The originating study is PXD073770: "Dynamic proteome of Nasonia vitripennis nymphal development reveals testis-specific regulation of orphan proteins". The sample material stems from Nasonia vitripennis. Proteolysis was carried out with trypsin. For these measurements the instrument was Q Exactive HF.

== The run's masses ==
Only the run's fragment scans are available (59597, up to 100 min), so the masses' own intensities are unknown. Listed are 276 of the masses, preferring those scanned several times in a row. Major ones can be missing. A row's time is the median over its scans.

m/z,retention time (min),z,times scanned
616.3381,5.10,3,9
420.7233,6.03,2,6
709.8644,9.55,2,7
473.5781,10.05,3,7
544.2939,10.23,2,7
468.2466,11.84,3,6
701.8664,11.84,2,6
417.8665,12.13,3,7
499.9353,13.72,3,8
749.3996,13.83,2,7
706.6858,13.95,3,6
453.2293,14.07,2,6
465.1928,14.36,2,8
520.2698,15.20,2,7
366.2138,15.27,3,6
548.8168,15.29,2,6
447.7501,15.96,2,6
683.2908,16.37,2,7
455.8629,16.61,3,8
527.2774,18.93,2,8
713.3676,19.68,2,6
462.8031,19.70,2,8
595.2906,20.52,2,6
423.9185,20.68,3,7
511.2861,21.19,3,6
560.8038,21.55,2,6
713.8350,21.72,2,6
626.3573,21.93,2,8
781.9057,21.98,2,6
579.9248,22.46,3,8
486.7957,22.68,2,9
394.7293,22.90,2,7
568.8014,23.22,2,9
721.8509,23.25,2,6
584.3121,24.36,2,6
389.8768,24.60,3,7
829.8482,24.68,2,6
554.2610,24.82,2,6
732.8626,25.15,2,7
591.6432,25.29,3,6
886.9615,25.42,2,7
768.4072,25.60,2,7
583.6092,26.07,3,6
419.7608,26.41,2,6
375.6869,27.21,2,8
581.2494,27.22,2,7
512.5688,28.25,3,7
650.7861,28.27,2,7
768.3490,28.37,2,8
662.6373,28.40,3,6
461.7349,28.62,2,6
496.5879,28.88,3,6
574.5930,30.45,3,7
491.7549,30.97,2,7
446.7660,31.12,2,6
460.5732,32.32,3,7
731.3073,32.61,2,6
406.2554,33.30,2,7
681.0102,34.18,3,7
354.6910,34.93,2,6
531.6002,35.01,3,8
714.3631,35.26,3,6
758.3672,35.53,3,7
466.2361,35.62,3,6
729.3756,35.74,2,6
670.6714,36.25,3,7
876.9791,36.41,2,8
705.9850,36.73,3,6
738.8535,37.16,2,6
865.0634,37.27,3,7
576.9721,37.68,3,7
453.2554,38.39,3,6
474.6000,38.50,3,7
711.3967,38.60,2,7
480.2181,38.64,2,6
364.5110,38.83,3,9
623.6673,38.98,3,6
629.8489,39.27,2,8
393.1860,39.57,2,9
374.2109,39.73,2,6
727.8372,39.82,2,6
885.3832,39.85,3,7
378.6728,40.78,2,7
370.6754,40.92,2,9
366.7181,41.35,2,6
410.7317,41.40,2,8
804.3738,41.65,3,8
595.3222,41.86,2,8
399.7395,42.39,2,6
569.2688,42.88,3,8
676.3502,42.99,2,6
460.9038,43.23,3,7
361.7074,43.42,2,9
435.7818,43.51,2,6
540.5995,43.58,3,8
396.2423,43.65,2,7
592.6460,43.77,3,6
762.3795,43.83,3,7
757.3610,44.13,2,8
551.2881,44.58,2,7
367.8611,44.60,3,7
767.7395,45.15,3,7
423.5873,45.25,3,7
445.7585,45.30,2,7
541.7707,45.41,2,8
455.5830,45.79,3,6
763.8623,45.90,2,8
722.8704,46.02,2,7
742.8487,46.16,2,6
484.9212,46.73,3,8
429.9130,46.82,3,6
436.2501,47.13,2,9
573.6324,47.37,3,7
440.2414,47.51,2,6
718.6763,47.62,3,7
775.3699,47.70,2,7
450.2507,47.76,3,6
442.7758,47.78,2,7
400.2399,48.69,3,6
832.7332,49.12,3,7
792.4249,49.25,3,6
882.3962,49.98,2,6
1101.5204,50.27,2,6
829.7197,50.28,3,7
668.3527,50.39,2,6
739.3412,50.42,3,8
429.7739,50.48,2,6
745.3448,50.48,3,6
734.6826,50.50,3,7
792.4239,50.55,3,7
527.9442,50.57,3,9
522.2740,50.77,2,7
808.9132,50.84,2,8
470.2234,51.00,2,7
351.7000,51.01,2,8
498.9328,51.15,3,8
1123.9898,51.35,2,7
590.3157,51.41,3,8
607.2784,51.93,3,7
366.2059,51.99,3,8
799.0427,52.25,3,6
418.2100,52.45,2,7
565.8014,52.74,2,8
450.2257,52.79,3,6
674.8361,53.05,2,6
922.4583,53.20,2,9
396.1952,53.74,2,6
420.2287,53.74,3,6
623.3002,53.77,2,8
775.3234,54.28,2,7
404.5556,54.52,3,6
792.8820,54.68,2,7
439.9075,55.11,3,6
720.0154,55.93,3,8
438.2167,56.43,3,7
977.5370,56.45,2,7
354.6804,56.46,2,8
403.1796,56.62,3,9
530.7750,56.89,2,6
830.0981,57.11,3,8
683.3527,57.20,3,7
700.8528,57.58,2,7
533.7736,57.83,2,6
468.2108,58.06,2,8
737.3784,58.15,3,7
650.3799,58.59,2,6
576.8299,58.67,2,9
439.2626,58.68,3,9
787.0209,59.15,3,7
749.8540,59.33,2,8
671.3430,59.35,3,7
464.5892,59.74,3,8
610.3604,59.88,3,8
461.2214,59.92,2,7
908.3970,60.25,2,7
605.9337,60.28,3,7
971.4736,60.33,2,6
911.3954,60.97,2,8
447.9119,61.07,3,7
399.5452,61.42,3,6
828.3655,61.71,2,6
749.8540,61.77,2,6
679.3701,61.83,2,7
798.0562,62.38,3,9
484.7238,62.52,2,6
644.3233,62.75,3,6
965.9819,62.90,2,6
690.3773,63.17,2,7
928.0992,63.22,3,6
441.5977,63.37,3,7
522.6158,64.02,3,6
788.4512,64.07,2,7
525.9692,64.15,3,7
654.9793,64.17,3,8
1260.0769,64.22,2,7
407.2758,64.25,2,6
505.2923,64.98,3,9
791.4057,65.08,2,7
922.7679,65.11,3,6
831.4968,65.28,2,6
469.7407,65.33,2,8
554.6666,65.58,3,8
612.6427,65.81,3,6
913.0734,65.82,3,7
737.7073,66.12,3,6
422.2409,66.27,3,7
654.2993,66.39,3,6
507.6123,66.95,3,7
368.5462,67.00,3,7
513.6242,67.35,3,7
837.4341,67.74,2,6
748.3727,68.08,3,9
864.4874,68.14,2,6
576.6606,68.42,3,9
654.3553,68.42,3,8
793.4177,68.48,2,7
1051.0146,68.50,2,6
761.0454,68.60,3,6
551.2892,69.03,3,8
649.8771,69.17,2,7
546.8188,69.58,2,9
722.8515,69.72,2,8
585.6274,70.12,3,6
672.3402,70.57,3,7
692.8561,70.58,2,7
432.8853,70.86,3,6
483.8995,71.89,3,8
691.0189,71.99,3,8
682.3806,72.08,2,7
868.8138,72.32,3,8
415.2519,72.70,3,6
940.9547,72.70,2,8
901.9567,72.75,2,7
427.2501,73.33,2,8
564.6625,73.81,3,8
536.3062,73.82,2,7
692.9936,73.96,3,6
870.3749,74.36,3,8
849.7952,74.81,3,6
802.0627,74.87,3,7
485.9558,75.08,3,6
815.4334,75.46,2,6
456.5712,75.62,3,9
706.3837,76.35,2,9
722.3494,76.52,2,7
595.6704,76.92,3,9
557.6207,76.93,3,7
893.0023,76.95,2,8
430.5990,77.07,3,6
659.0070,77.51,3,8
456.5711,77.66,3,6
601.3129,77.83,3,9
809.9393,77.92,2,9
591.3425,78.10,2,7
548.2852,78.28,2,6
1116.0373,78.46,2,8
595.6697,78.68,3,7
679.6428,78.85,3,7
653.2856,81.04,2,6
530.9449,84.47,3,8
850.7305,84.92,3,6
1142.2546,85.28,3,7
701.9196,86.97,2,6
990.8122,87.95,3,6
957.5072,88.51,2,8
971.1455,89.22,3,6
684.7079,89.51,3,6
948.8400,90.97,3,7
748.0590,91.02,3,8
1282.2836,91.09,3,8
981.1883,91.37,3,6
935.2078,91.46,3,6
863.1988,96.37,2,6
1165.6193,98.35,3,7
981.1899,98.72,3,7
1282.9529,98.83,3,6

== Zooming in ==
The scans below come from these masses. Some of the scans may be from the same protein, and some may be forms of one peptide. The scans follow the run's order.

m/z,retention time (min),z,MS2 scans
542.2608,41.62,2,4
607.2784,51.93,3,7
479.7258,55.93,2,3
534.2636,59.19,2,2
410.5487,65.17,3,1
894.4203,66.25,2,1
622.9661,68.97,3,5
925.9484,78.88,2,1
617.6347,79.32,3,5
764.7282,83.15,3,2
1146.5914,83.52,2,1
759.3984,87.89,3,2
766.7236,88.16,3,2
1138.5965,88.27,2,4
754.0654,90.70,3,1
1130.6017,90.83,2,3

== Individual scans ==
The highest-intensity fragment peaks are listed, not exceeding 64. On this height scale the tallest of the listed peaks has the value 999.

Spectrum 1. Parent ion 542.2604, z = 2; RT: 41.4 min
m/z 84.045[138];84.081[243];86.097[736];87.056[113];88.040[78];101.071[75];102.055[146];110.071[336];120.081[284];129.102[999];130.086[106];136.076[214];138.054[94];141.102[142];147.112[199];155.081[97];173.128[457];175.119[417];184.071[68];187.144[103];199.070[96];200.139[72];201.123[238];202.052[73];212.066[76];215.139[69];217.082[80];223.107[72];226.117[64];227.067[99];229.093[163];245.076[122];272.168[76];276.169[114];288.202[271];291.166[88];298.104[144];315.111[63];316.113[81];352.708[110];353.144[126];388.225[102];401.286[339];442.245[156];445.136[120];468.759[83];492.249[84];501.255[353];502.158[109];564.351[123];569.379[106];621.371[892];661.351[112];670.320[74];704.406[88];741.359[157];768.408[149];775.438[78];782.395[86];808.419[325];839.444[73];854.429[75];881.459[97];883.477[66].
Proposed peptide: EDAM(+15.99)GYIIR - almost certain
Fragment ions: E-H2O immonium at 84.045 | L/I immonium at 86.097 | D immonium at 88.040 | a(1)+ at 102.055 | Y immonium at 136.076 | y(1)+ at 175.119 | a(2)+ at 217.082 | b(2)-H2O+ at 227.067 | b(2)+ at 245.076 | y(2)+ at 288.202 | b(3)-H2O+ at 298.104 | b(3)+ at 316.113 | y(3)+ at 401.286 | b(4)-H2O+ at 445.136 | b(5)-H2O+ at 502.158 | y(4)+ at 564.351 | y(5)+ at 621.371 | y(6)-CH4SO+ at 704.406 | y(6)+ at 768.408 | y(7)+ at 839.444

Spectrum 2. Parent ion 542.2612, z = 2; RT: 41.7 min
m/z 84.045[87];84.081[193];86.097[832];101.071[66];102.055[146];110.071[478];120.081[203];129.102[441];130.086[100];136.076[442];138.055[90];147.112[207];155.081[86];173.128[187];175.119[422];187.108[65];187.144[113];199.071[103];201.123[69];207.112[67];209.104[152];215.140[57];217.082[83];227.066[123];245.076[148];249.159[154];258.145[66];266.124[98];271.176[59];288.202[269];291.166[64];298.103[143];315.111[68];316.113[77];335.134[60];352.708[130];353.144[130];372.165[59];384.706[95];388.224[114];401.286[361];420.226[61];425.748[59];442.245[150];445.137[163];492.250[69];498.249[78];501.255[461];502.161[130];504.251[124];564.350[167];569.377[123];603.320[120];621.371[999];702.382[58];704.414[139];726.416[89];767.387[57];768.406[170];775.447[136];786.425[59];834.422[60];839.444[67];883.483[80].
Same precursor as scan 1 and at about the same time. Recurring here: that scan's b(3)+, y(1)+, y(2)+, y(3)+, y(4)+, y(5)+, y(6)+ and y(7)+.
Proposed peptide: EDAM(+15.99)GYIIR - almost certain
Fragment ions: E-H2O immonium at 84.045 | L/I immonium at 86.097 | a(1)+ at 102.055 | Y immonium at 136.076 | y(1)+ at 175.119 | a(2)+ at 217.082 | b(2)-H2O+ at 227.066 | b(2)+ at 245.076 | y(2)-NH3+ at 271.176 | y(2)+ at 288.202 | b(3)-H2O+ at 298.103 | b(3)+ at 316.113 | y(6)-CH4SO++ at 352.708 | y(6)++ at 384.706 | y(7)-CH4SO++ at 388.224 | y(3)+ at 401.286 | y(7)++ at 420.226 | b(4)-H2O+ at 445.137 | b(5)-H2O+ at 502.161 | y(4)+ at 564.350 | y(5)+ at 621.371 | y(6)+ at 768.406 | y(7)-CH4SO+ at 775.447 | y(7)+ at 839.444

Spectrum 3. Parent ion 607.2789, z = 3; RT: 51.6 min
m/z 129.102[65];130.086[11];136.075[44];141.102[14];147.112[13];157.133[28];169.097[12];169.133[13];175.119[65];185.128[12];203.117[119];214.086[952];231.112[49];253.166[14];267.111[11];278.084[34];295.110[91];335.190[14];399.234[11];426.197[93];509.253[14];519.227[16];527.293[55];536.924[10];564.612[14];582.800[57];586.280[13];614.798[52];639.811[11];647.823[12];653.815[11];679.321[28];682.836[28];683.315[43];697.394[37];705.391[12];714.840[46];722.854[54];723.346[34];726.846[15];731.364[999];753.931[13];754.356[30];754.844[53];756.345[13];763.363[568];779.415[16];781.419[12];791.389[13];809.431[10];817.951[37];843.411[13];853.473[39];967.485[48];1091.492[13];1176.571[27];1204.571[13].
Proposed peptide: FM(+15.99)PAENRDNFFIM(+15.99)R - highly likely
Fragment ions: y(1)+ at 175.119 | b(2)-CH4SO+ at 231.112 | b(2)+ at 295.110 | y(9)-CH4SO++ at 582.800 | y(9)++ at 614.798 | y(10)++ at 679.321 | y(11)-CH4SO++ at 682.836 | int. PAENRD at 683.315 | y(11)++ at 714.840 | y(12)-CH4SO++ at 731.364 | y(12)-H2O++ at 754.356 | y(12)-NH3++ at 754.844 | y(12)++ at 763.363 | y(6)-CH4SO+ at 779.415 | y(6)+ at 843.411

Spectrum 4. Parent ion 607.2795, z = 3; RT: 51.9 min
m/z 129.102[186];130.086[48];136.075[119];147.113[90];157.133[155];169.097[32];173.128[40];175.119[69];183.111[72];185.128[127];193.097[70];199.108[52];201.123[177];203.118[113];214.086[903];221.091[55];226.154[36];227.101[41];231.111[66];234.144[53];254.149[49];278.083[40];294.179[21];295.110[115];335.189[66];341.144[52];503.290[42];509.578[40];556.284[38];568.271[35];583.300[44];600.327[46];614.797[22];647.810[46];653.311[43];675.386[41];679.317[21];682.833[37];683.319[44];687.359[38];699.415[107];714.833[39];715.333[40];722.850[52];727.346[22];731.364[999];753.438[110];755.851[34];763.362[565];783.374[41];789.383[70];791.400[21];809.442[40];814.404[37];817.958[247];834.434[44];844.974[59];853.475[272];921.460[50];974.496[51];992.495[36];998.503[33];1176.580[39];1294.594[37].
Same precursor as scan 3 and at about the same time. The peaks in common include scan 3's b(2)+, y(1)+, y(9)++, y(10)++, y(11)++ and y(12)++.
Proposed peptide: FM(+15.99)PAENRDNFFIM(+15.99)R - highly likely
Fragment ions: y(1)+ at 175.119 | b(2)-CH4SO+ at 231.111 | b(2)+ at 295.110 | y(9)++ at 614.797 | y(10)++ at 679.317 | y(11)-CH4SO++ at 682.833 | y(11)++ at 714.833 | y(11)++ iso1 at 715.333 | y(12)-CH4SO++ at 731.364 | y(12)++ at 763.362

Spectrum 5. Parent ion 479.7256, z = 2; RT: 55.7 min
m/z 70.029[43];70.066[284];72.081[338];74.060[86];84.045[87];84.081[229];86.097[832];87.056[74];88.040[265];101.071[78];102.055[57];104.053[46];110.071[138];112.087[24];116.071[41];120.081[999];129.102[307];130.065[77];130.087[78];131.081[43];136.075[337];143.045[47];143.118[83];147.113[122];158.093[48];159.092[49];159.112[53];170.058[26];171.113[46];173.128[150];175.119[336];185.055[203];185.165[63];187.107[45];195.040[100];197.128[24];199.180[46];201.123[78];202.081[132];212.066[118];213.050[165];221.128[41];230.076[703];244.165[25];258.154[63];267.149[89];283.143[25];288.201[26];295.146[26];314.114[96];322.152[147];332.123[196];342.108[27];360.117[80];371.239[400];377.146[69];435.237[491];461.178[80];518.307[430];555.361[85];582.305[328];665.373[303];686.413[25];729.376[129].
Proposed peptide: DNFFIM(+15.99)R - almost certain
Fragment ions: L/I immonium at 86.097 | N immonium at 87.056 | a(1)+ at 88.040 | M immonium at 104.053 | R-NH3 immonium at 112.087 | F immonium at 120.081 | y(1)-NH3+ at 158.093 | y(1)+ at 175.119 | a(2)+ at 202.081 | b(2)-H2O+ at 212.066 | b(2)-NH3+ at 213.050 | b(2)+ at 230.076 | y(2)-CH4SO+ at 258.154 | y(4)-NH3++ at 283.143 | y(2)+ at 322.152 | b(3)-NH3+ at 360.117 | y(3)-CH4SO+ at 371.239 | b(3)+ at 377.146 | y(3)+ at 435.237 | y(4)-CH4SO+ at 518.307 | y(4)+ at 582.305 | y(5)-CH4SO+ at 665.373 | y(5)+ at 729.376

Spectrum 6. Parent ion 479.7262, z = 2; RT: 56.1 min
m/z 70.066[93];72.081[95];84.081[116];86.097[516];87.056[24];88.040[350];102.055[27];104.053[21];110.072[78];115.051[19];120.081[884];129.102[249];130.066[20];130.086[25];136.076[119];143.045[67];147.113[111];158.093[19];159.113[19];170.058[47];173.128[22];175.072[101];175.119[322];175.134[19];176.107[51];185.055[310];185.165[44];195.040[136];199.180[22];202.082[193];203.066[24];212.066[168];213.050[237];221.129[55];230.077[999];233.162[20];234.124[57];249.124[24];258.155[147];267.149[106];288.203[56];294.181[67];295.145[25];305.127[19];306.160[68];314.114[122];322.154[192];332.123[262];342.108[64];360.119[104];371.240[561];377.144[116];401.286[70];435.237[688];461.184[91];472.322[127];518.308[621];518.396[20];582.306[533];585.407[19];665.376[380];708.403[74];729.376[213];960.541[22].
Same precursor as scan 5 and at about the same time. The peaks in common include that scan's b(2)+, b(3)+, y(1)+, y(2)+, y(3)+, y(4)+ and y(5)+.
Proposed peptide: DNFFIM(+15.99)R - almost certain
Fragment ions: L/I immonium at 86.097 | N immonium at 87.056 | a(1)+ at 88.040 | M immonium at 104.053 | F immonium at 120.081 | y(1)-NH3+ at 158.093 | y(1)+ at 175.119 | a(2)+ at 202.082 | b(2)-H2O+ at 212.066 | b(2)-NH3+ at 213.050 | b(2)+ at 230.077 | y(2)-CH4SO+ at 258.155 | int. FF-CO at 267.149 | int. FF at 295.145 | y(2)-NH3+ at 305.127 | y(2)+ at 322.154 | b(3)-NH3+ at 360.119 | y(3)-CH4SO+ at 371.240 | b(3)+ at 377.144 | y(3)+ at 435.237 | y(4)-CH4SO+ at 518.308 | y(4)+ at 582.306 | y(5)-CH4SO+ at 665.376 | y(5)+ at 729.376

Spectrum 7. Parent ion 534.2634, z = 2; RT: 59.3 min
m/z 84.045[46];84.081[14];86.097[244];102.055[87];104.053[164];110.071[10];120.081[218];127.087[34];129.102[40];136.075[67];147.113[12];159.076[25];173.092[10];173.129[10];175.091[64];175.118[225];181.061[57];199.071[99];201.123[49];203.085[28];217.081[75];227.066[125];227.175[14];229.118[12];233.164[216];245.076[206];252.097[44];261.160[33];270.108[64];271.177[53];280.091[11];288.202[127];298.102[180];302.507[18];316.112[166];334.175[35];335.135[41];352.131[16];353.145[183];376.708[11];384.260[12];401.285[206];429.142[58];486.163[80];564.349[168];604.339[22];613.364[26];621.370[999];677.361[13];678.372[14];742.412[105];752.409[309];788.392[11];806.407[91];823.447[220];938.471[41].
Against scan 1, the neutral mass is about 15.99 Da lighter. Recurring here: that scan's b(2)+, b(3)+, y(1)+, y(2)+, y(3)+, y(4)+ and y(5)+. Moved by the same mass: that scan's y(6)+ to 752.409, y(7)+ to 823.447.
Proposed peptide: EDAMGYIIR - almost certain
Fragment ions: E-H2O immonium at 84.045 | L/I immonium at 86.097 | a(1)+ at 102.055 | M immonium at 104.053 | Y immonium at 136.075 | int. AM-CO at 175.091 | y(1)+ at 175.118 | int. AM at 203.085 | a(2)+ at 217.081 | b(2)-H2O+ at 227.066 | int. II at 227.175 | b(2)+ at 245.076 | y(2)-NH3+ at 271.177 | y(2)+ at 288.202 | b(3)-H2O+ at 298.102 | b(3)+ at 316.112 | int. GYI at 334.175 | int. MGY at 352.131 | y(6)++ at 376.708 | y(3)-NH3+ at 384.260 | y(3)+ at 401.285 | b(4)-H2O+ at 429.142 | b(5)-H2O+ at 486.163 | y(4)+ at 564.349 | y(5)-NH3+ at 604.339 | y(5)+ at 621.370 | y(6)+ at 752.409 | y(7)+ at 823.447 | y(8)+ at 938.471

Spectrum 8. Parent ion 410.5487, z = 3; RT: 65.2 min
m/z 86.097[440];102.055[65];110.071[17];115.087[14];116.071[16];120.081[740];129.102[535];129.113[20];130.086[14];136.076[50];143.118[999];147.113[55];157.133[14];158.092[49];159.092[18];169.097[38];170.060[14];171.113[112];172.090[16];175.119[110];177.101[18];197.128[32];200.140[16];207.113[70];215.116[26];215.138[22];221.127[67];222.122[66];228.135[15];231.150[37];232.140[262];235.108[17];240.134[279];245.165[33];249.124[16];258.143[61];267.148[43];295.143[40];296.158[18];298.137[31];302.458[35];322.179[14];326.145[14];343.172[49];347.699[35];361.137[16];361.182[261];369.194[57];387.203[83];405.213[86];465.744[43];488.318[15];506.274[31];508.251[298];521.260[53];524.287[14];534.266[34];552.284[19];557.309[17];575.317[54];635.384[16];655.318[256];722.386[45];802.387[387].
Proposed peptide: GIEKFFFEGR - almost certain
Fragment ions: L/I immonium at 86.097 | E immonium at 102.055 | F immonium at 120.081 | R immonium at 129.113 | a(2)+ at 143.118 | y(1)-NH3+ at 158.092 | b(2)+ at 171.113 | y(3)-H2O++ at 172.090 | y(1)+ at 175.119 | y(2)-NH3+ at 215.116 | y(2)+ at 232.140 | int. EK-H2O at 240.134 | int. EK at 258.143 | int. FF-CO at 267.148 | int. FF at 295.143 | y(3)-H2O+ at 343.172 | y(3)+ at 361.182 | int. EKF-H2O at 387.203 | int. EKF at 405.213 | y(7)++ at 465.744 | y(4)+ at 508.251 | y(8)-H2O++ at 521.260 | int. EKFF at 552.284 | b(5)-H2O+ at 557.309 | b(5)+ at 575.317 | y(5)+ at 655.318 | b(6)+ at 722.386 | y(6)+ at 802.387

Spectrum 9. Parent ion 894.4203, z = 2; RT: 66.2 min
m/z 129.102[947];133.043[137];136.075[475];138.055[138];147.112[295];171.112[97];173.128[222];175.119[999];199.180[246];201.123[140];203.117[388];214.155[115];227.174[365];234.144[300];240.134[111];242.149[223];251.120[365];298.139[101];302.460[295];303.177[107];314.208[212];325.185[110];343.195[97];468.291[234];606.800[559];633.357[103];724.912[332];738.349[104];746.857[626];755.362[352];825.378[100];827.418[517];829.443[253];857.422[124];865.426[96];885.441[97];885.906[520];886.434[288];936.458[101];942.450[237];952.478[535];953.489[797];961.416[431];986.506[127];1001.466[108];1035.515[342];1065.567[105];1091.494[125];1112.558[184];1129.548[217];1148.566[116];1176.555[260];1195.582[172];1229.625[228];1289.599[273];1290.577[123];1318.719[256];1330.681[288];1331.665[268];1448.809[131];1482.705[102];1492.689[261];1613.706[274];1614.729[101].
Proposed peptide: FMPAENRDNFFIMR - highly likely
Fragment ions: y(1)+ at 175.119 | a(2)+ at 251.120 | int. PAE at 298.139 | y(9)++ at 606.800 | y(12)-NH3++ at 746.857 | y(12)++ at 755.362 | y(6)+ at 827.418 | p-NH3++ at 885.906 | y(7)+ at 942.450 | b(8)+ at 961.416 | y(9)-NH3+ at 1195.582 | b(12)+ at 1482.705 | y(12)-NH3+ at 1492.689 | b(13)+ at 1613.706

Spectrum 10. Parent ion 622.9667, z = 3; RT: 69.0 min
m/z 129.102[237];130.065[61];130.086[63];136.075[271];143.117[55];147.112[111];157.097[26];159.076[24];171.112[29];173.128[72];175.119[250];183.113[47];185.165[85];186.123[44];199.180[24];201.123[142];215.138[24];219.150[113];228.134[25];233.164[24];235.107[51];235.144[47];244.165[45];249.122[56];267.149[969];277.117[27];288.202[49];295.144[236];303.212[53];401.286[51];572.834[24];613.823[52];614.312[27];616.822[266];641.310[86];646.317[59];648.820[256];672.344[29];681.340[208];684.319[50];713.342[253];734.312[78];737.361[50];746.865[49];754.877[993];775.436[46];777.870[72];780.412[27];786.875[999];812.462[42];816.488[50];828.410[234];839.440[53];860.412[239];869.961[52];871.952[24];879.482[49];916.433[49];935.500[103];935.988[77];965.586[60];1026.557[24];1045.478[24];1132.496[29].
Against scan 2, the neutral mass is about 783.37 Da heavier. Recurring here: scan 2's y(1)+, y(2)+, y(3)+ and y(7)+.
Proposed peptide: FFFEGREDAM(+15.99)GYIIR - almost certain
Fragment ions: Y immonium at 136.075 | y(1)+ at 175.119 | int. FE-CO at 249.122 | a(2)+ at 267.149 | int. FE at 277.117 | y(2)+ at 288.202 | b(2)+ at 295.144 | y(3)+ at 401.286 | y(11)-CH4SO++ at 616.822 | y(11)++ at 648.820 | y(12)-CH4SO++ at 681.340 | y(12)++ at 713.342 | y(13)-CH4SO++ at 754.877 | y(13)-H2O++ at 777.870 | y(13)++ at 786.875 | y(14)-CH4SO++ at 828.410 | y(7)+ at 839.440 | y(14)++ at 860.412

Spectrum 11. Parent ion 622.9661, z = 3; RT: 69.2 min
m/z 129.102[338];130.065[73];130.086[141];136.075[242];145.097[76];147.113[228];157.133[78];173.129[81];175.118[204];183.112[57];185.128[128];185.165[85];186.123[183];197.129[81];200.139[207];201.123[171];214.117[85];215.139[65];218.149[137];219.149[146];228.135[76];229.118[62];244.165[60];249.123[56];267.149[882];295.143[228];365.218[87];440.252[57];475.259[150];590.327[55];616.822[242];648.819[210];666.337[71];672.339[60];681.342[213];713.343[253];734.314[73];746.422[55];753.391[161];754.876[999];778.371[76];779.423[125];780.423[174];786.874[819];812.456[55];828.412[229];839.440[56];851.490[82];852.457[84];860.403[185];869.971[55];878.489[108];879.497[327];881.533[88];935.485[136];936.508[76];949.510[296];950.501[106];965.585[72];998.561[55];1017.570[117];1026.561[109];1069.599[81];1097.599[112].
The same precursor as scan 10 and at about the same time. Recurring here: scan 10's b(2)+, y(1)+, y(7)+, y(11)++, y(12)++, y(13)++ and y(14)++.
Proposed peptide: FFFEGREDAM(+15.99)GYIIR - highly likely
Fragment ions: Y immonium at 136.075 | y(1)+ at 175.118 | a(2)+ at 267.149 | b(2)+ at 295.143 | y(11)-CH4SO++ at 616.822 | y(11)++ at 648.819 | y(12)-CH4SO++ at 681.342 | y(12)++ at 713.343 | y(13)-CH4SO++ at 754.876 | y(13)++ at 786.874 | y(14)-CH4SO++ at 828.412 | y(7)+ at 839.440 | y(14)++ at 860.403

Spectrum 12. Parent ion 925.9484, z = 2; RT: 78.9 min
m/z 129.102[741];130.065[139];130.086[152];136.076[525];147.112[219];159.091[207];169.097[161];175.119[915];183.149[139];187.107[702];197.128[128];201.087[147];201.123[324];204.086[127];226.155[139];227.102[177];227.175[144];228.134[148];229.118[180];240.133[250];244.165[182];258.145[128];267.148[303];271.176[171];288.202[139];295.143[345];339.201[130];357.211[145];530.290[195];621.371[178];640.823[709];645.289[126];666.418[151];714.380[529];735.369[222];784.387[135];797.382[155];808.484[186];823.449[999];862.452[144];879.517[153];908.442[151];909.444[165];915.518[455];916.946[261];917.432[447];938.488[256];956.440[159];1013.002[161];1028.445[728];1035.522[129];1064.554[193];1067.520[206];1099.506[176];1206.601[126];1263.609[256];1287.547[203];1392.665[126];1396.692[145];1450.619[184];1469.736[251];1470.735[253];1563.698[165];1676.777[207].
Against scan 11, this peptide measures about 15.99 Da lighter. Recurring here: scan 11's b(2)+ and y(1)+. Shifted by that mass, divided by the ion's charge: scan 11's y(7)+ to 823.449, y(11)++ to 640.823.
Proposed peptide: FFFEGREDAMGYIIR - almost certain
Fragment ions: Y immonium at 136.076 | y(1)+ at 175.119 | int. II at 227.175 | a(2)+ at 267.148 | y(2)-NH3+ at 271.176 | y(2)+ at 288.202 | b(2)+ at 295.143 | y(5)+ at 621.371 | y(11)++ at 640.823 | b(6)+ at 784.387 | y(7)+ at 823.449 | p-H2O++ at 916.946 | p-NH3++ at 917.432 | y(8)+ at 938.488 | b(8)+ at 1028.445 | y(9)+ at 1067.520 | y(10)-NH3+ at 1206.601 | y(11)-NH3+ at 1263.609 | b(11)+ at 1287.547 | y(12)-NH3+ at 1392.665 | b(12)+ at 1450.619 | b(13)+ at 1563.698 | b(14)+ at 1676.777

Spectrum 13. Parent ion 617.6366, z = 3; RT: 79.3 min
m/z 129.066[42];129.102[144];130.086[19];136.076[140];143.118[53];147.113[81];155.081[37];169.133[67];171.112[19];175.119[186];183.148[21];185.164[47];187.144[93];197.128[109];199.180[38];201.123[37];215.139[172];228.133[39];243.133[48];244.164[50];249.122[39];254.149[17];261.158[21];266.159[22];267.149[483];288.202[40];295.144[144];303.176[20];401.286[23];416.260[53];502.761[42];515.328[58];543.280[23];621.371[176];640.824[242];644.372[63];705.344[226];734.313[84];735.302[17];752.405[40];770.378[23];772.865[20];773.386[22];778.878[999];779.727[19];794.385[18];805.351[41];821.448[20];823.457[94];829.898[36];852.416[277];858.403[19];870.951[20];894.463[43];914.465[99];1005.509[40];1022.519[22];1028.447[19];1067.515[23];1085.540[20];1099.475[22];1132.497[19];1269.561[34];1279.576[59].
The same neutral mass as scan 12, in a different charge state and at about the same time. Shared peaks include that scan's b(2)+, b(8)+, y(1)+, y(2)+, y(5)+, y(7)+, y(9)+ and y(11)++.
Proposed peptide: FFFEGREDAMGYIIR - almost certain
Fragment ions: Y immonium at 136.076 | y(1)+ at 175.119 | a(2)+ at 267.149 | y(2)+ at 288.202 | b(2)+ at 295.144 | y(3)+ at 401.286 | y(5)+ at 621.371 | y(11)++ at 640.824 | y(12)++ at 705.344 | y(6)+ at 752.405 | y(13)++ at 778.878 | y(7)+ at 823.457 | y(14)++ at 852.416 | b(8)+ at 1028.447 | y(9)+ at 1067.515 | b(9)+ at 1099.475

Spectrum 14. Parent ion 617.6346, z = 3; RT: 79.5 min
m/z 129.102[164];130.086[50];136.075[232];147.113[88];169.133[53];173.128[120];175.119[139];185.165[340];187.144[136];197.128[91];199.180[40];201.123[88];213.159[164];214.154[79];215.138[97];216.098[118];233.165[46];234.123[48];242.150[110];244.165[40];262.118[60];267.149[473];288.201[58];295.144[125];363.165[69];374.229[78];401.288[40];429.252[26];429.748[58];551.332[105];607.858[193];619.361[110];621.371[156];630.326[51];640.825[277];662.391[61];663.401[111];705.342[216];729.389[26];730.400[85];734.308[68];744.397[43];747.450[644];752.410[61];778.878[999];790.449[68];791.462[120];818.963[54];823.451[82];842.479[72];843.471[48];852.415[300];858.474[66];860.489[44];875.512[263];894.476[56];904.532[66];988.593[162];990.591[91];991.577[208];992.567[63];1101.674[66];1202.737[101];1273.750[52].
The same neutral mass as scan 12, at another charge. Shared peaks include that scan's b(2)+, y(1)+, y(2)+, y(5)+, y(7)+ and y(11)++.
Proposed peptide: FFFEGREDAMGYIIR - almost certain
Fragment ions: Y immonium at 136.075 | y(1)+ at 175.119 | a(2)+ at 267.149 | y(2)+ at 288.201 | b(2)+ at 295.144 | y(3)+ at 401.288 | y(5)+ at 621.371 | y(11)++ at 640.825 | y(12)++ at 705.342 | y(6)+ at 752.410 | y(13)++ at 778.878 | y(7)+ at 823.451 | y(14)++ at 852.415

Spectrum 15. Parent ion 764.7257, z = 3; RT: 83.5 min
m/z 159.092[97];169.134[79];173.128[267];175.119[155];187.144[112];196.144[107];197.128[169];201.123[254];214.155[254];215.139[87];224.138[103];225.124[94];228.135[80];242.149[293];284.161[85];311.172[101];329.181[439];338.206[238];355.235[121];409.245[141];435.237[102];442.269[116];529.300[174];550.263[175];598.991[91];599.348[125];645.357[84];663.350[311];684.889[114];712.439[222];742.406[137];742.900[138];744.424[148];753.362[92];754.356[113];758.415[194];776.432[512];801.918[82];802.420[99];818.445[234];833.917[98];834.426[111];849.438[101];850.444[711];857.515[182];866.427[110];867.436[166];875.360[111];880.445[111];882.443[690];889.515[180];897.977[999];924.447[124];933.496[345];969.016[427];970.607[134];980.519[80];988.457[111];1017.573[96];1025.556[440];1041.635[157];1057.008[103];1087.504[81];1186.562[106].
Proposed peptide: SLQLSPPGSFNM(+15.99)QIILDM(+15.99)LR - almost certain
Fragment ions: a(2)+ at 173.128 | y(1)+ at 175.119 | b(2)+ at 201.123 | b(3)-H2O+ at 311.172 | b(3)+ at 329.181 | int. LQL at 355.235 | y(3)+ at 435.237 | b(4)+ at 442.269 | b(5)+ at 529.300 | y(4)+ at 550.263 | y(5)-CH4SO+ at 599.348 | y(5)+ at 663.350 | y(6)-CH4SO+ at 712.439 | y(6)-H2O+ at 758.415 | y(6)+ at 776.432 | y(14)-CH4SO++ at 801.918 | y(14)-CH4SO++ iso1 at 802.420 | y(14)++ at 833.917 | y(14)++ iso1 at 834.426 | b(9)-H2O+ at 849.438 | y(15)-CH4SO++ at 850.444 | y(15)++ at 882.443 | y(7)+ at 889.515 | y(8)+ at 1017.573

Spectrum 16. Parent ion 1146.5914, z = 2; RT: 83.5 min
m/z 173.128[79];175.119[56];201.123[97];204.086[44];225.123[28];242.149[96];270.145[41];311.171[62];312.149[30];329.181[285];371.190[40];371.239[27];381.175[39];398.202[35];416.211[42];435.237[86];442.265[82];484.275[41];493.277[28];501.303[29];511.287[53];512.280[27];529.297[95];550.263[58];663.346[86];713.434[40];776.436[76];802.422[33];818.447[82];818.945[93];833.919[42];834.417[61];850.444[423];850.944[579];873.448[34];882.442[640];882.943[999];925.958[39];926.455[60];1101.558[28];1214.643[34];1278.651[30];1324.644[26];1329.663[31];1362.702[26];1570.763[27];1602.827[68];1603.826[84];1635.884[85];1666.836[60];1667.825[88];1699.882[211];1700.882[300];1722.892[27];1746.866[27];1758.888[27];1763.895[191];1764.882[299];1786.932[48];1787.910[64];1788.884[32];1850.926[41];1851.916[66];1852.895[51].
Same neutral mass as scan 15, in a different charge state and at about the same time. The peaks in common include that scan's b(5)+, y(1)+, y(3)+, y(4)+, y(5)+, y(6)+, y(14)++ and y(15)++.
Proposed peptide: SLQLSPPGSFNM(+15.99)QIILDM(+15.99)LR - almost certain
Fragment ions: a(2)+ at 173.128 | y(1)+ at 175.119 | b(2)+ at 201.123 | b(3)-H2O+ at 311.171 | b(3)+ at 329.181 | y(3)-CH4SO+ at 371.239 | y(3)+ at 435.237 | b(4)+ at 442.265 | a(5)+ at 501.303 | b(5)-H2O+ at 511.287 | b(5)+ at 529.297 | y(4)+ at 550.263 | y(5)+ at 663.346 | y(6)+ at 776.436 | y(14)++ at 833.919 | y(14)++ iso1 at 834.417 | y(15)-CH4SO++ at 850.444 | y(15)-CH4SO++ iso1 at 850.944 | y(15)++ at 882.442 | y(15)++ iso1 at 882.943 | y(16)++ at 925.958 | y(16)++ iso1 at 926.455 | y(10)+ at 1278.651 | y(14)-CH4SO+ at 1602.827 | y(14)-CH4SO+ iso1 at 1603.826 | y(14)+ at 1666.836 | y(14)+ iso1 at 1667.825 | y(15)-CH4SO+ at 1699.882 | y(15)-CH4SO+ iso1 at 1700.882 | y(15)-NH3+ at 1746.866

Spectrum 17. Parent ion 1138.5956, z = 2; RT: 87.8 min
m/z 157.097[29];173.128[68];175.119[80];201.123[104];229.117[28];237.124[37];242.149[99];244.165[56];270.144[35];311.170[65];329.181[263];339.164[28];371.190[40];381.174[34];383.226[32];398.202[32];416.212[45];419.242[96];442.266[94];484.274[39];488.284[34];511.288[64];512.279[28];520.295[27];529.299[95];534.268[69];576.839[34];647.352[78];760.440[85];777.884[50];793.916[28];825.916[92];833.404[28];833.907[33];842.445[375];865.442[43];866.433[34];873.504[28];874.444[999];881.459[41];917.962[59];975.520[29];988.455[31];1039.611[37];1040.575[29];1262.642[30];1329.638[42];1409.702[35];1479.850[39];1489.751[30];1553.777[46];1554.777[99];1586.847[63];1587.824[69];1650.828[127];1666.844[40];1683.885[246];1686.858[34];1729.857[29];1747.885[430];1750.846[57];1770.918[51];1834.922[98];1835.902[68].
Against scan 15, the neutral mass is about 15.98 Da lighter. Shared peaks include that scan's b(2)+, b(3)+, b(4)+, b(5)+ and y(1)+. Shifted by that mass, divided by the ion's charge: scan 15's y(6)+ to 760.440, y(14)++ to 825.916, y(15)++ to 874.444.
Proposed peptide: SLQLSPPGSFNM(+15.99)QIILDMLR - almost certain
Fragment ions: a(2)+ at 173.128 | y(1)+ at 175.119 | b(2)+ at 201.123 | int. LD at 229.117 | int. LQ at 242.149 | b(3)-H2O+ at 311.170 | b(3)+ at 329.181 | int. SPPG at 339.164 | y(3)+ at 419.242 | b(4)+ at 442.266 | b(5)-H2O+ at 511.288 | b(5)+ at 529.299 | y(4)+ at 534.268 | y(5)+ at 647.352 | y(6)+ at 760.440 | y(14)-CH4SO++ at 793.916 | y(14)++ at 825.916 | y(15)-CH4SO++ at 842.445 | y(15)-H2O++ at 865.442 | y(15)++ at 874.444 | y(16)++ at 917.962 | y(13)+ at 1553.777 | y(14)+ at 1650.828 | y(15)-CH4SO+ at 1683.885 | y(15)-H2O+ at 1729.857 | y(15)+ at 1747.885 | y(16)-CH4SO+ at 1770.918 | y(16)+ at 1834.922

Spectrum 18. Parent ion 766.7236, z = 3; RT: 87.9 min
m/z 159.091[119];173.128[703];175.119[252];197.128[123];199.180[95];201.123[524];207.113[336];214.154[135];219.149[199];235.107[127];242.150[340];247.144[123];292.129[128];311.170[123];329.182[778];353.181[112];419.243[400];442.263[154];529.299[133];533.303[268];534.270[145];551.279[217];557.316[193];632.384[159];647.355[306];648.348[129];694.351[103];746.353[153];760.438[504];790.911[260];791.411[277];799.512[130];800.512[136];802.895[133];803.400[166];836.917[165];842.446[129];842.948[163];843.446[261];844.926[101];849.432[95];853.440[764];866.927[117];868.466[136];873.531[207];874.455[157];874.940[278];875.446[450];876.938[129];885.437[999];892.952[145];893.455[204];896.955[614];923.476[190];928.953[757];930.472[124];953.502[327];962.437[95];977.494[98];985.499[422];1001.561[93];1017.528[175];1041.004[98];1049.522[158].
Proposed peptide: unidentified

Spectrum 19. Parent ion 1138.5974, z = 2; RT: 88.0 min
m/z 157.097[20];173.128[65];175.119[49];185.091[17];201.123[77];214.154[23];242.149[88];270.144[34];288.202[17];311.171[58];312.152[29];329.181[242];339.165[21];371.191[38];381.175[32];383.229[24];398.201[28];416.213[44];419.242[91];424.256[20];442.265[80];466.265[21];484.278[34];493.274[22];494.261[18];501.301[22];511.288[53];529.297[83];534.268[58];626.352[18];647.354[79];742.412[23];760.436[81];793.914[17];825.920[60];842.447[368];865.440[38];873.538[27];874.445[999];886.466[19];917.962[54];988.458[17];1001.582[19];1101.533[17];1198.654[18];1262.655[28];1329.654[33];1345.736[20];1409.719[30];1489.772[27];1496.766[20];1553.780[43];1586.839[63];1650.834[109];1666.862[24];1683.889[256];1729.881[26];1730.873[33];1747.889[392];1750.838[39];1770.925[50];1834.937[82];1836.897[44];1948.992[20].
The same precursor as scan 17 and at about the same time. Shared peaks include scan 17's y(5)+, y(6)+, y(13)+, y(14)+, y(14)++, y(15)+, y(15)++ and y(16)++.
Proposed peptide: SLQLSPPGSFNM(+15.99)QIILDMLR - almost certain
Fragment ions: int. SP-CO at 157.097 | a(2)+ at 173.128 | y(1)+ at 175.119 | int. SP at 185.091 | b(2)+ at 201.123 | int. LQ-CO at 214.154 | int. LQ at 242.149 | y(2)+ at 288.202 | b(3)-H2O+ at 311.171 | b(3)-NH3+ at 312.152 | b(3)+ at 329.181 | int. SPPG at 339.165 | y(3)+ at 419.242 | b(4)-H2O+ at 424.256 | b(4)+ at 442.265 | a(5)+ at 501.301 | b(5)-H2O+ at 511.288 | b(5)+ at 529.297 | y(4)+ at 534.268 | b(6)+ at 626.352 | y(5)+ at 647.354 | y(6)+ at 760.436 | y(14)++ at 825.920 | y(15)-CH4SO++ at 842.447 | y(15)-H2O++ at 865.440 | y(15)++ at 874.445 | y(16)++ at 917.962 | y(8)+ at 1001.582 | y(10)-CH4SO+ at 1198.654 | y(10)+ at 1262.655 | y(11)-CH4SO+ at 1345.736 | y(11)+ at 1409.719 | y(13)-CH4SO+ at 1489.772 | y(12)+ at 1496.766 | y(13)+ at 1553.780 | y(14)-CH4SO+ at 1586.839 | y(14)+ at 1650.834 | y(15)-CH4SO+ at 1683.889 | y(15)-H2O+ at 1729.881 | y(15)-NH3+ at 1730.873 | y(15)+ at 1747.889 | y(16)-CH4SO+ at 1770.925

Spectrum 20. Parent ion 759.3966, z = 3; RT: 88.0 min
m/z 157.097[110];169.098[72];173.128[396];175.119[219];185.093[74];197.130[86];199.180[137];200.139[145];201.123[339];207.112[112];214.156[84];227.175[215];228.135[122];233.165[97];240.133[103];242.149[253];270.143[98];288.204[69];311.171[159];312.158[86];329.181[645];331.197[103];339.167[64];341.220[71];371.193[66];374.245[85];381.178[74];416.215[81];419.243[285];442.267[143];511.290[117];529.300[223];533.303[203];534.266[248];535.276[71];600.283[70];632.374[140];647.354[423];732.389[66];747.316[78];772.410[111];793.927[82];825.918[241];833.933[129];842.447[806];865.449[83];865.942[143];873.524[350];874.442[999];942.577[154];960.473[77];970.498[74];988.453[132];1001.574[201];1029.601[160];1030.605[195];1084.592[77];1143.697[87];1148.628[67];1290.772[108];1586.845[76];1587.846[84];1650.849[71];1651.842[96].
The same neutral mass as scan 17, at another charge and at about the same time. Shared peaks include scan 17's b(5)+, y(1)+, y(3)+, y(4)+, y(5)+, y(14)+, y(14)++ and y(15)++.
Proposed peptide: SLQLSPPGSFNM(+15.99)QIILDMLR - almost certain
Fragment ions: int. SP-CO at 157.097 | a(2)+ at 173.128 | y(1)+ at 175.119 | int. SP at 185.093 | int. II-CO at 199.180 | b(2)+ at 201.123 | int. LQ-CO at 214.156 | int. II at 227.175 | int. LQ at 242.149 | y(2)+ at 288.204 | b(3)-H2O+ at 311.171 | b(3)-NH3+ at 312.158 | b(3)+ at 329.181 | int. SPPG at 339.167 | y(3)+ at 419.243 | b(4)+ at 442.267 | b(5)-H2O+ at 511.290 | b(5)+ at 529.300 | y(4)+ at 534.266 | y(5)+ at 647.354 | y(14)++ at 825.918 | y(15)-CH4SO++ at 842.447 | y(15)-H2O++ at 865.449 | y(15)-NH3++ at 865.942 | y(7)+ at 873.524 | y(15)++ at 874.442 | y(8)+ at 1001.574 | y(9)+ at 1148.628 | y(14)+ at 1650.849 | y(14)+ iso1 at 1651.842

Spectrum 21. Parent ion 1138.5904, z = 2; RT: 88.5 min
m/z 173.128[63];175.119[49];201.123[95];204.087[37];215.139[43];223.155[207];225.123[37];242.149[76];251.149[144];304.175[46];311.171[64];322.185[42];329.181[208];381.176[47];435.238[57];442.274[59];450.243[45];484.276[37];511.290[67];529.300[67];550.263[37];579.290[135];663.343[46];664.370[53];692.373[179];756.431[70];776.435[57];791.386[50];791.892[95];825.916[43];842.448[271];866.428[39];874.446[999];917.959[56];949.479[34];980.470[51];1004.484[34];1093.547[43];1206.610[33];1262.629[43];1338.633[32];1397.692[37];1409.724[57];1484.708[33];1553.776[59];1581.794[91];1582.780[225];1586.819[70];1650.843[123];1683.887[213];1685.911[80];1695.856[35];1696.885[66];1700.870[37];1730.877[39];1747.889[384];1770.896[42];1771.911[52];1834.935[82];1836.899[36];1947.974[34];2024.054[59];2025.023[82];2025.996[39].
Same neutral mass as scan 20, in a different charge state. A modification may sit on another residue here, which would move the fragments between the two sites. Recurring here: that scan's b(2)+, b(3)+, b(4)+, b(5)+, y(1)+, y(14)+, y(14)++ and y(15)++.
Proposed peptide: SLQLSPPGSFNMQIILDM(+15.99)LR - almost certain
Fragment ions: a(2)+ at 173.128 | y(1)+ at 175.119 | b(2)+ at 201.123 | int. LQ at 242.149 | b(3)-H2O+ at 311.171 | b(3)+ at 329.181 | y(3)+ at 435.238 | b(4)+ at 442.274 | b(5)-H2O+ at 511.290 | b(5)+ at 529.300 | y(4)+ at 550.263 | y(5)+ at 663.343 | y(6)+ at 776.435 | y(14)++ at 825.916 | y(15)-CH4SO++ at 842.448 | y(15)++ at 874.446 | y(16)++ at 917.959 | y(11)+ at 1409.724 | y(13)+ at 1553.776 | y(14)+ at 1650.843 | y(15)-CH4SO+ at 1683.887 | y(15)-NH3+ at 1730.877 | y(15)+ at 1747.889 | y(16)+ at 1834.935 | y(17)+ at 1947.974

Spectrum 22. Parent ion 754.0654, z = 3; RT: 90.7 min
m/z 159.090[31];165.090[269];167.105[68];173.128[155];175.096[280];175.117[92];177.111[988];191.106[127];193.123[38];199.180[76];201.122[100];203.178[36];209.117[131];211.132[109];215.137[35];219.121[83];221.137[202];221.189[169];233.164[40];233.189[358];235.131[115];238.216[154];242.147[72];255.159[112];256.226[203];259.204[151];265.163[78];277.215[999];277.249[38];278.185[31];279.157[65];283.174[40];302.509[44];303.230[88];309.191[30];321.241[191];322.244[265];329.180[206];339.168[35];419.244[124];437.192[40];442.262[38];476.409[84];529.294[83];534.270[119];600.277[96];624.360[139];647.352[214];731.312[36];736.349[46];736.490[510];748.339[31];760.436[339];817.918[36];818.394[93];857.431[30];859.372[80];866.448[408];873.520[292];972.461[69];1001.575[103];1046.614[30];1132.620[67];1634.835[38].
Relative to scan 21, this peptide measures about 15.99 Da lighter. The peaks in common include scan 21's b(2)+, b(3)+, b(4)+, b(5)+ and y(1)+. Shifted by that mass: scan 21's y(3)+ to 419.244, y(4)+ to 534.270, y(5)+ to 647.352, y(6)+ to 760.436, y(14)+ to 1634.835.
Proposed peptide: SLQLSPPGSFNMQIILDMLR - almost certain
Fragment ions: a(2)+ at 173.128 | y(1)+ at 175.117 | b(2)+ at 201.122 | b(3)+ at 329.180 | int. SPPG at 339.168 | y(3)+ at 419.244 | b(4)+ at 442.262 | b(5)+ at 529.294 | y(4)+ at 534.270 | int. PPGSFN at 600.277 | y(5)+ at 647.352 | y(6)+ at 760.436 | y(14)++ at 817.918 | y(15)-H2O++ at 857.431 | y(15)++ at 866.448 | y(7)+ at 873.520 | y(8)+ at 1001.575 | y(9)+ at 1132.620 | y(14)+ at 1634.835

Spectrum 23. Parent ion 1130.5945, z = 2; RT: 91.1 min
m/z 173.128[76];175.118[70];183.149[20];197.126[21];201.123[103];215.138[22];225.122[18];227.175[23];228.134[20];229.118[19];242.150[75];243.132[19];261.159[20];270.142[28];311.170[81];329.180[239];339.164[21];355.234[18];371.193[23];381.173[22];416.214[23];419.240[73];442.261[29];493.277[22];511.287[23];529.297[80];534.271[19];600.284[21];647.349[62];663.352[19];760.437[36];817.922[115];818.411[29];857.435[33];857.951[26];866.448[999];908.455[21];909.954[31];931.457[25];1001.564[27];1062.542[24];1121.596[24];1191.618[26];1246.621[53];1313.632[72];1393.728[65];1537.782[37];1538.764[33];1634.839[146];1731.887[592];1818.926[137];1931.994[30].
The same neutral mass as scan 22, in a different charge state and at about the same time. Shared peaks include that scan's y(1)+, y(3)+, y(4)+, y(5)+, y(6)+, y(14)+, y(14)++ and y(15)++.
Proposed peptide: SLQLSPPGSFNMQIILDMLR - almost certain
Fragment ions: a(2)+ at 173.128 | y(1)+ at 175.118 | b(2)+ at 201.123 | int. II at 227.175 | int. LD at 229.118 | int. LQ at 242.150 | b(3)-H2O+ at 311.170 | b(3)+ at 329.180 | int. SPPG at 339.164 | int. LQL at 355.234 | y(3)+ at 419.240 | b(4)+ at 442.261 | b(5)-H2O+ at 511.287 | b(5)+ at 529.297 | y(4)+ at 534.271 | y(5)+ at 647.349 | y(6)+ at 760.437 | y(14)++ at 817.922 | y(15)-H2O++ at 857.435 | y(15)++ at 866.448 | y(16)++ at 909.954 | p-H2O++ at 1121.596 | y(11)+ at 1393.728 | y(13)+ at 1537.782 | y(14)+ at 1634.839 | y(15)+ at 1731.887 | y(16)+ at 1818.926 | y(17)+ at 1931.994

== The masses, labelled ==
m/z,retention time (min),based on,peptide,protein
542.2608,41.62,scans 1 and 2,EDAM(+15.99)GYIIR,Uncharacterized protein (A0A7M7Q3P4)
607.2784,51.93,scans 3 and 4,FM(+15.99)PAENRDNFFIM(+15.99)R,Uncharacterized protein (A0A7M7Q3P4)
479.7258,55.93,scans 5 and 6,DNFFIM(+15.99)R,Uncharacterized protein (A0A7M7Q3P4)
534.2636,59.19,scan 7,EDAMGYIIR,Uncharacterized protein (A0A7M7Q3P4)
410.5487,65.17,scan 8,GIEKFFFEGR,Uncharacterized protein (A0A7M7Q3P4)
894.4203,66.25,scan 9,FMPAENRDNFFIMR,Uncharacterized protein (A0A7M7Q3P4)
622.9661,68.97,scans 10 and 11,FFFEGREDAM(+15.99)GYIIR,Uncharacterized protein (A0A7M7Q3P4)
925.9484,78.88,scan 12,FFFEGREDAMGYIIR,Uncharacterized protein (A0A7M7Q3P4)
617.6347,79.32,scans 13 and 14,FFFEGREDAMGYIIR,Uncharacterized protein (A0A7M7Q3P4)
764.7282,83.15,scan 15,SLQLSPPGSFNM(+15.99)QIILDM(+15.99)LR,Uncharacterized protein (A0A7M7Q3P4)
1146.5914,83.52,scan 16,SLQLSPPGSFNM(+15.99)QIILDM(+15.99)LR,Uncharacterized protein (A0A7M7Q3P4)
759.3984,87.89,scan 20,SLQLSPPGSFNM(+15.99)QIILDMLR,Uncharacterized protein (A0A7M7Q3P4)
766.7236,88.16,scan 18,unlabelled,-
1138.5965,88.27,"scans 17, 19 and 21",SLQLSPPGSFNM(+15.99)QIILDMLR,Uncharacterized protein (A0A7M7Q3P4)
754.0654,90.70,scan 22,SLQLSPPGSFNMQIILDMLR,Uncharacterized protein (A0A7M7Q3P4)
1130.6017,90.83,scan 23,SLQLSPPGSFNMQIILDMLR,Uncharacterized protein (A0A7M7Q3P4)

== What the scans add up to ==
- Scans 1, 2, 3, 4, 5, 6, 7, 8, 9, 10, 11, 12, 13, 14, 15, 16, 17, 19, 20, 21, 22 and 23: 6 peptides of Uncharacterized protein (A0A7M7Q3P4). These scans cover residues 922-974 of its 2013 residues.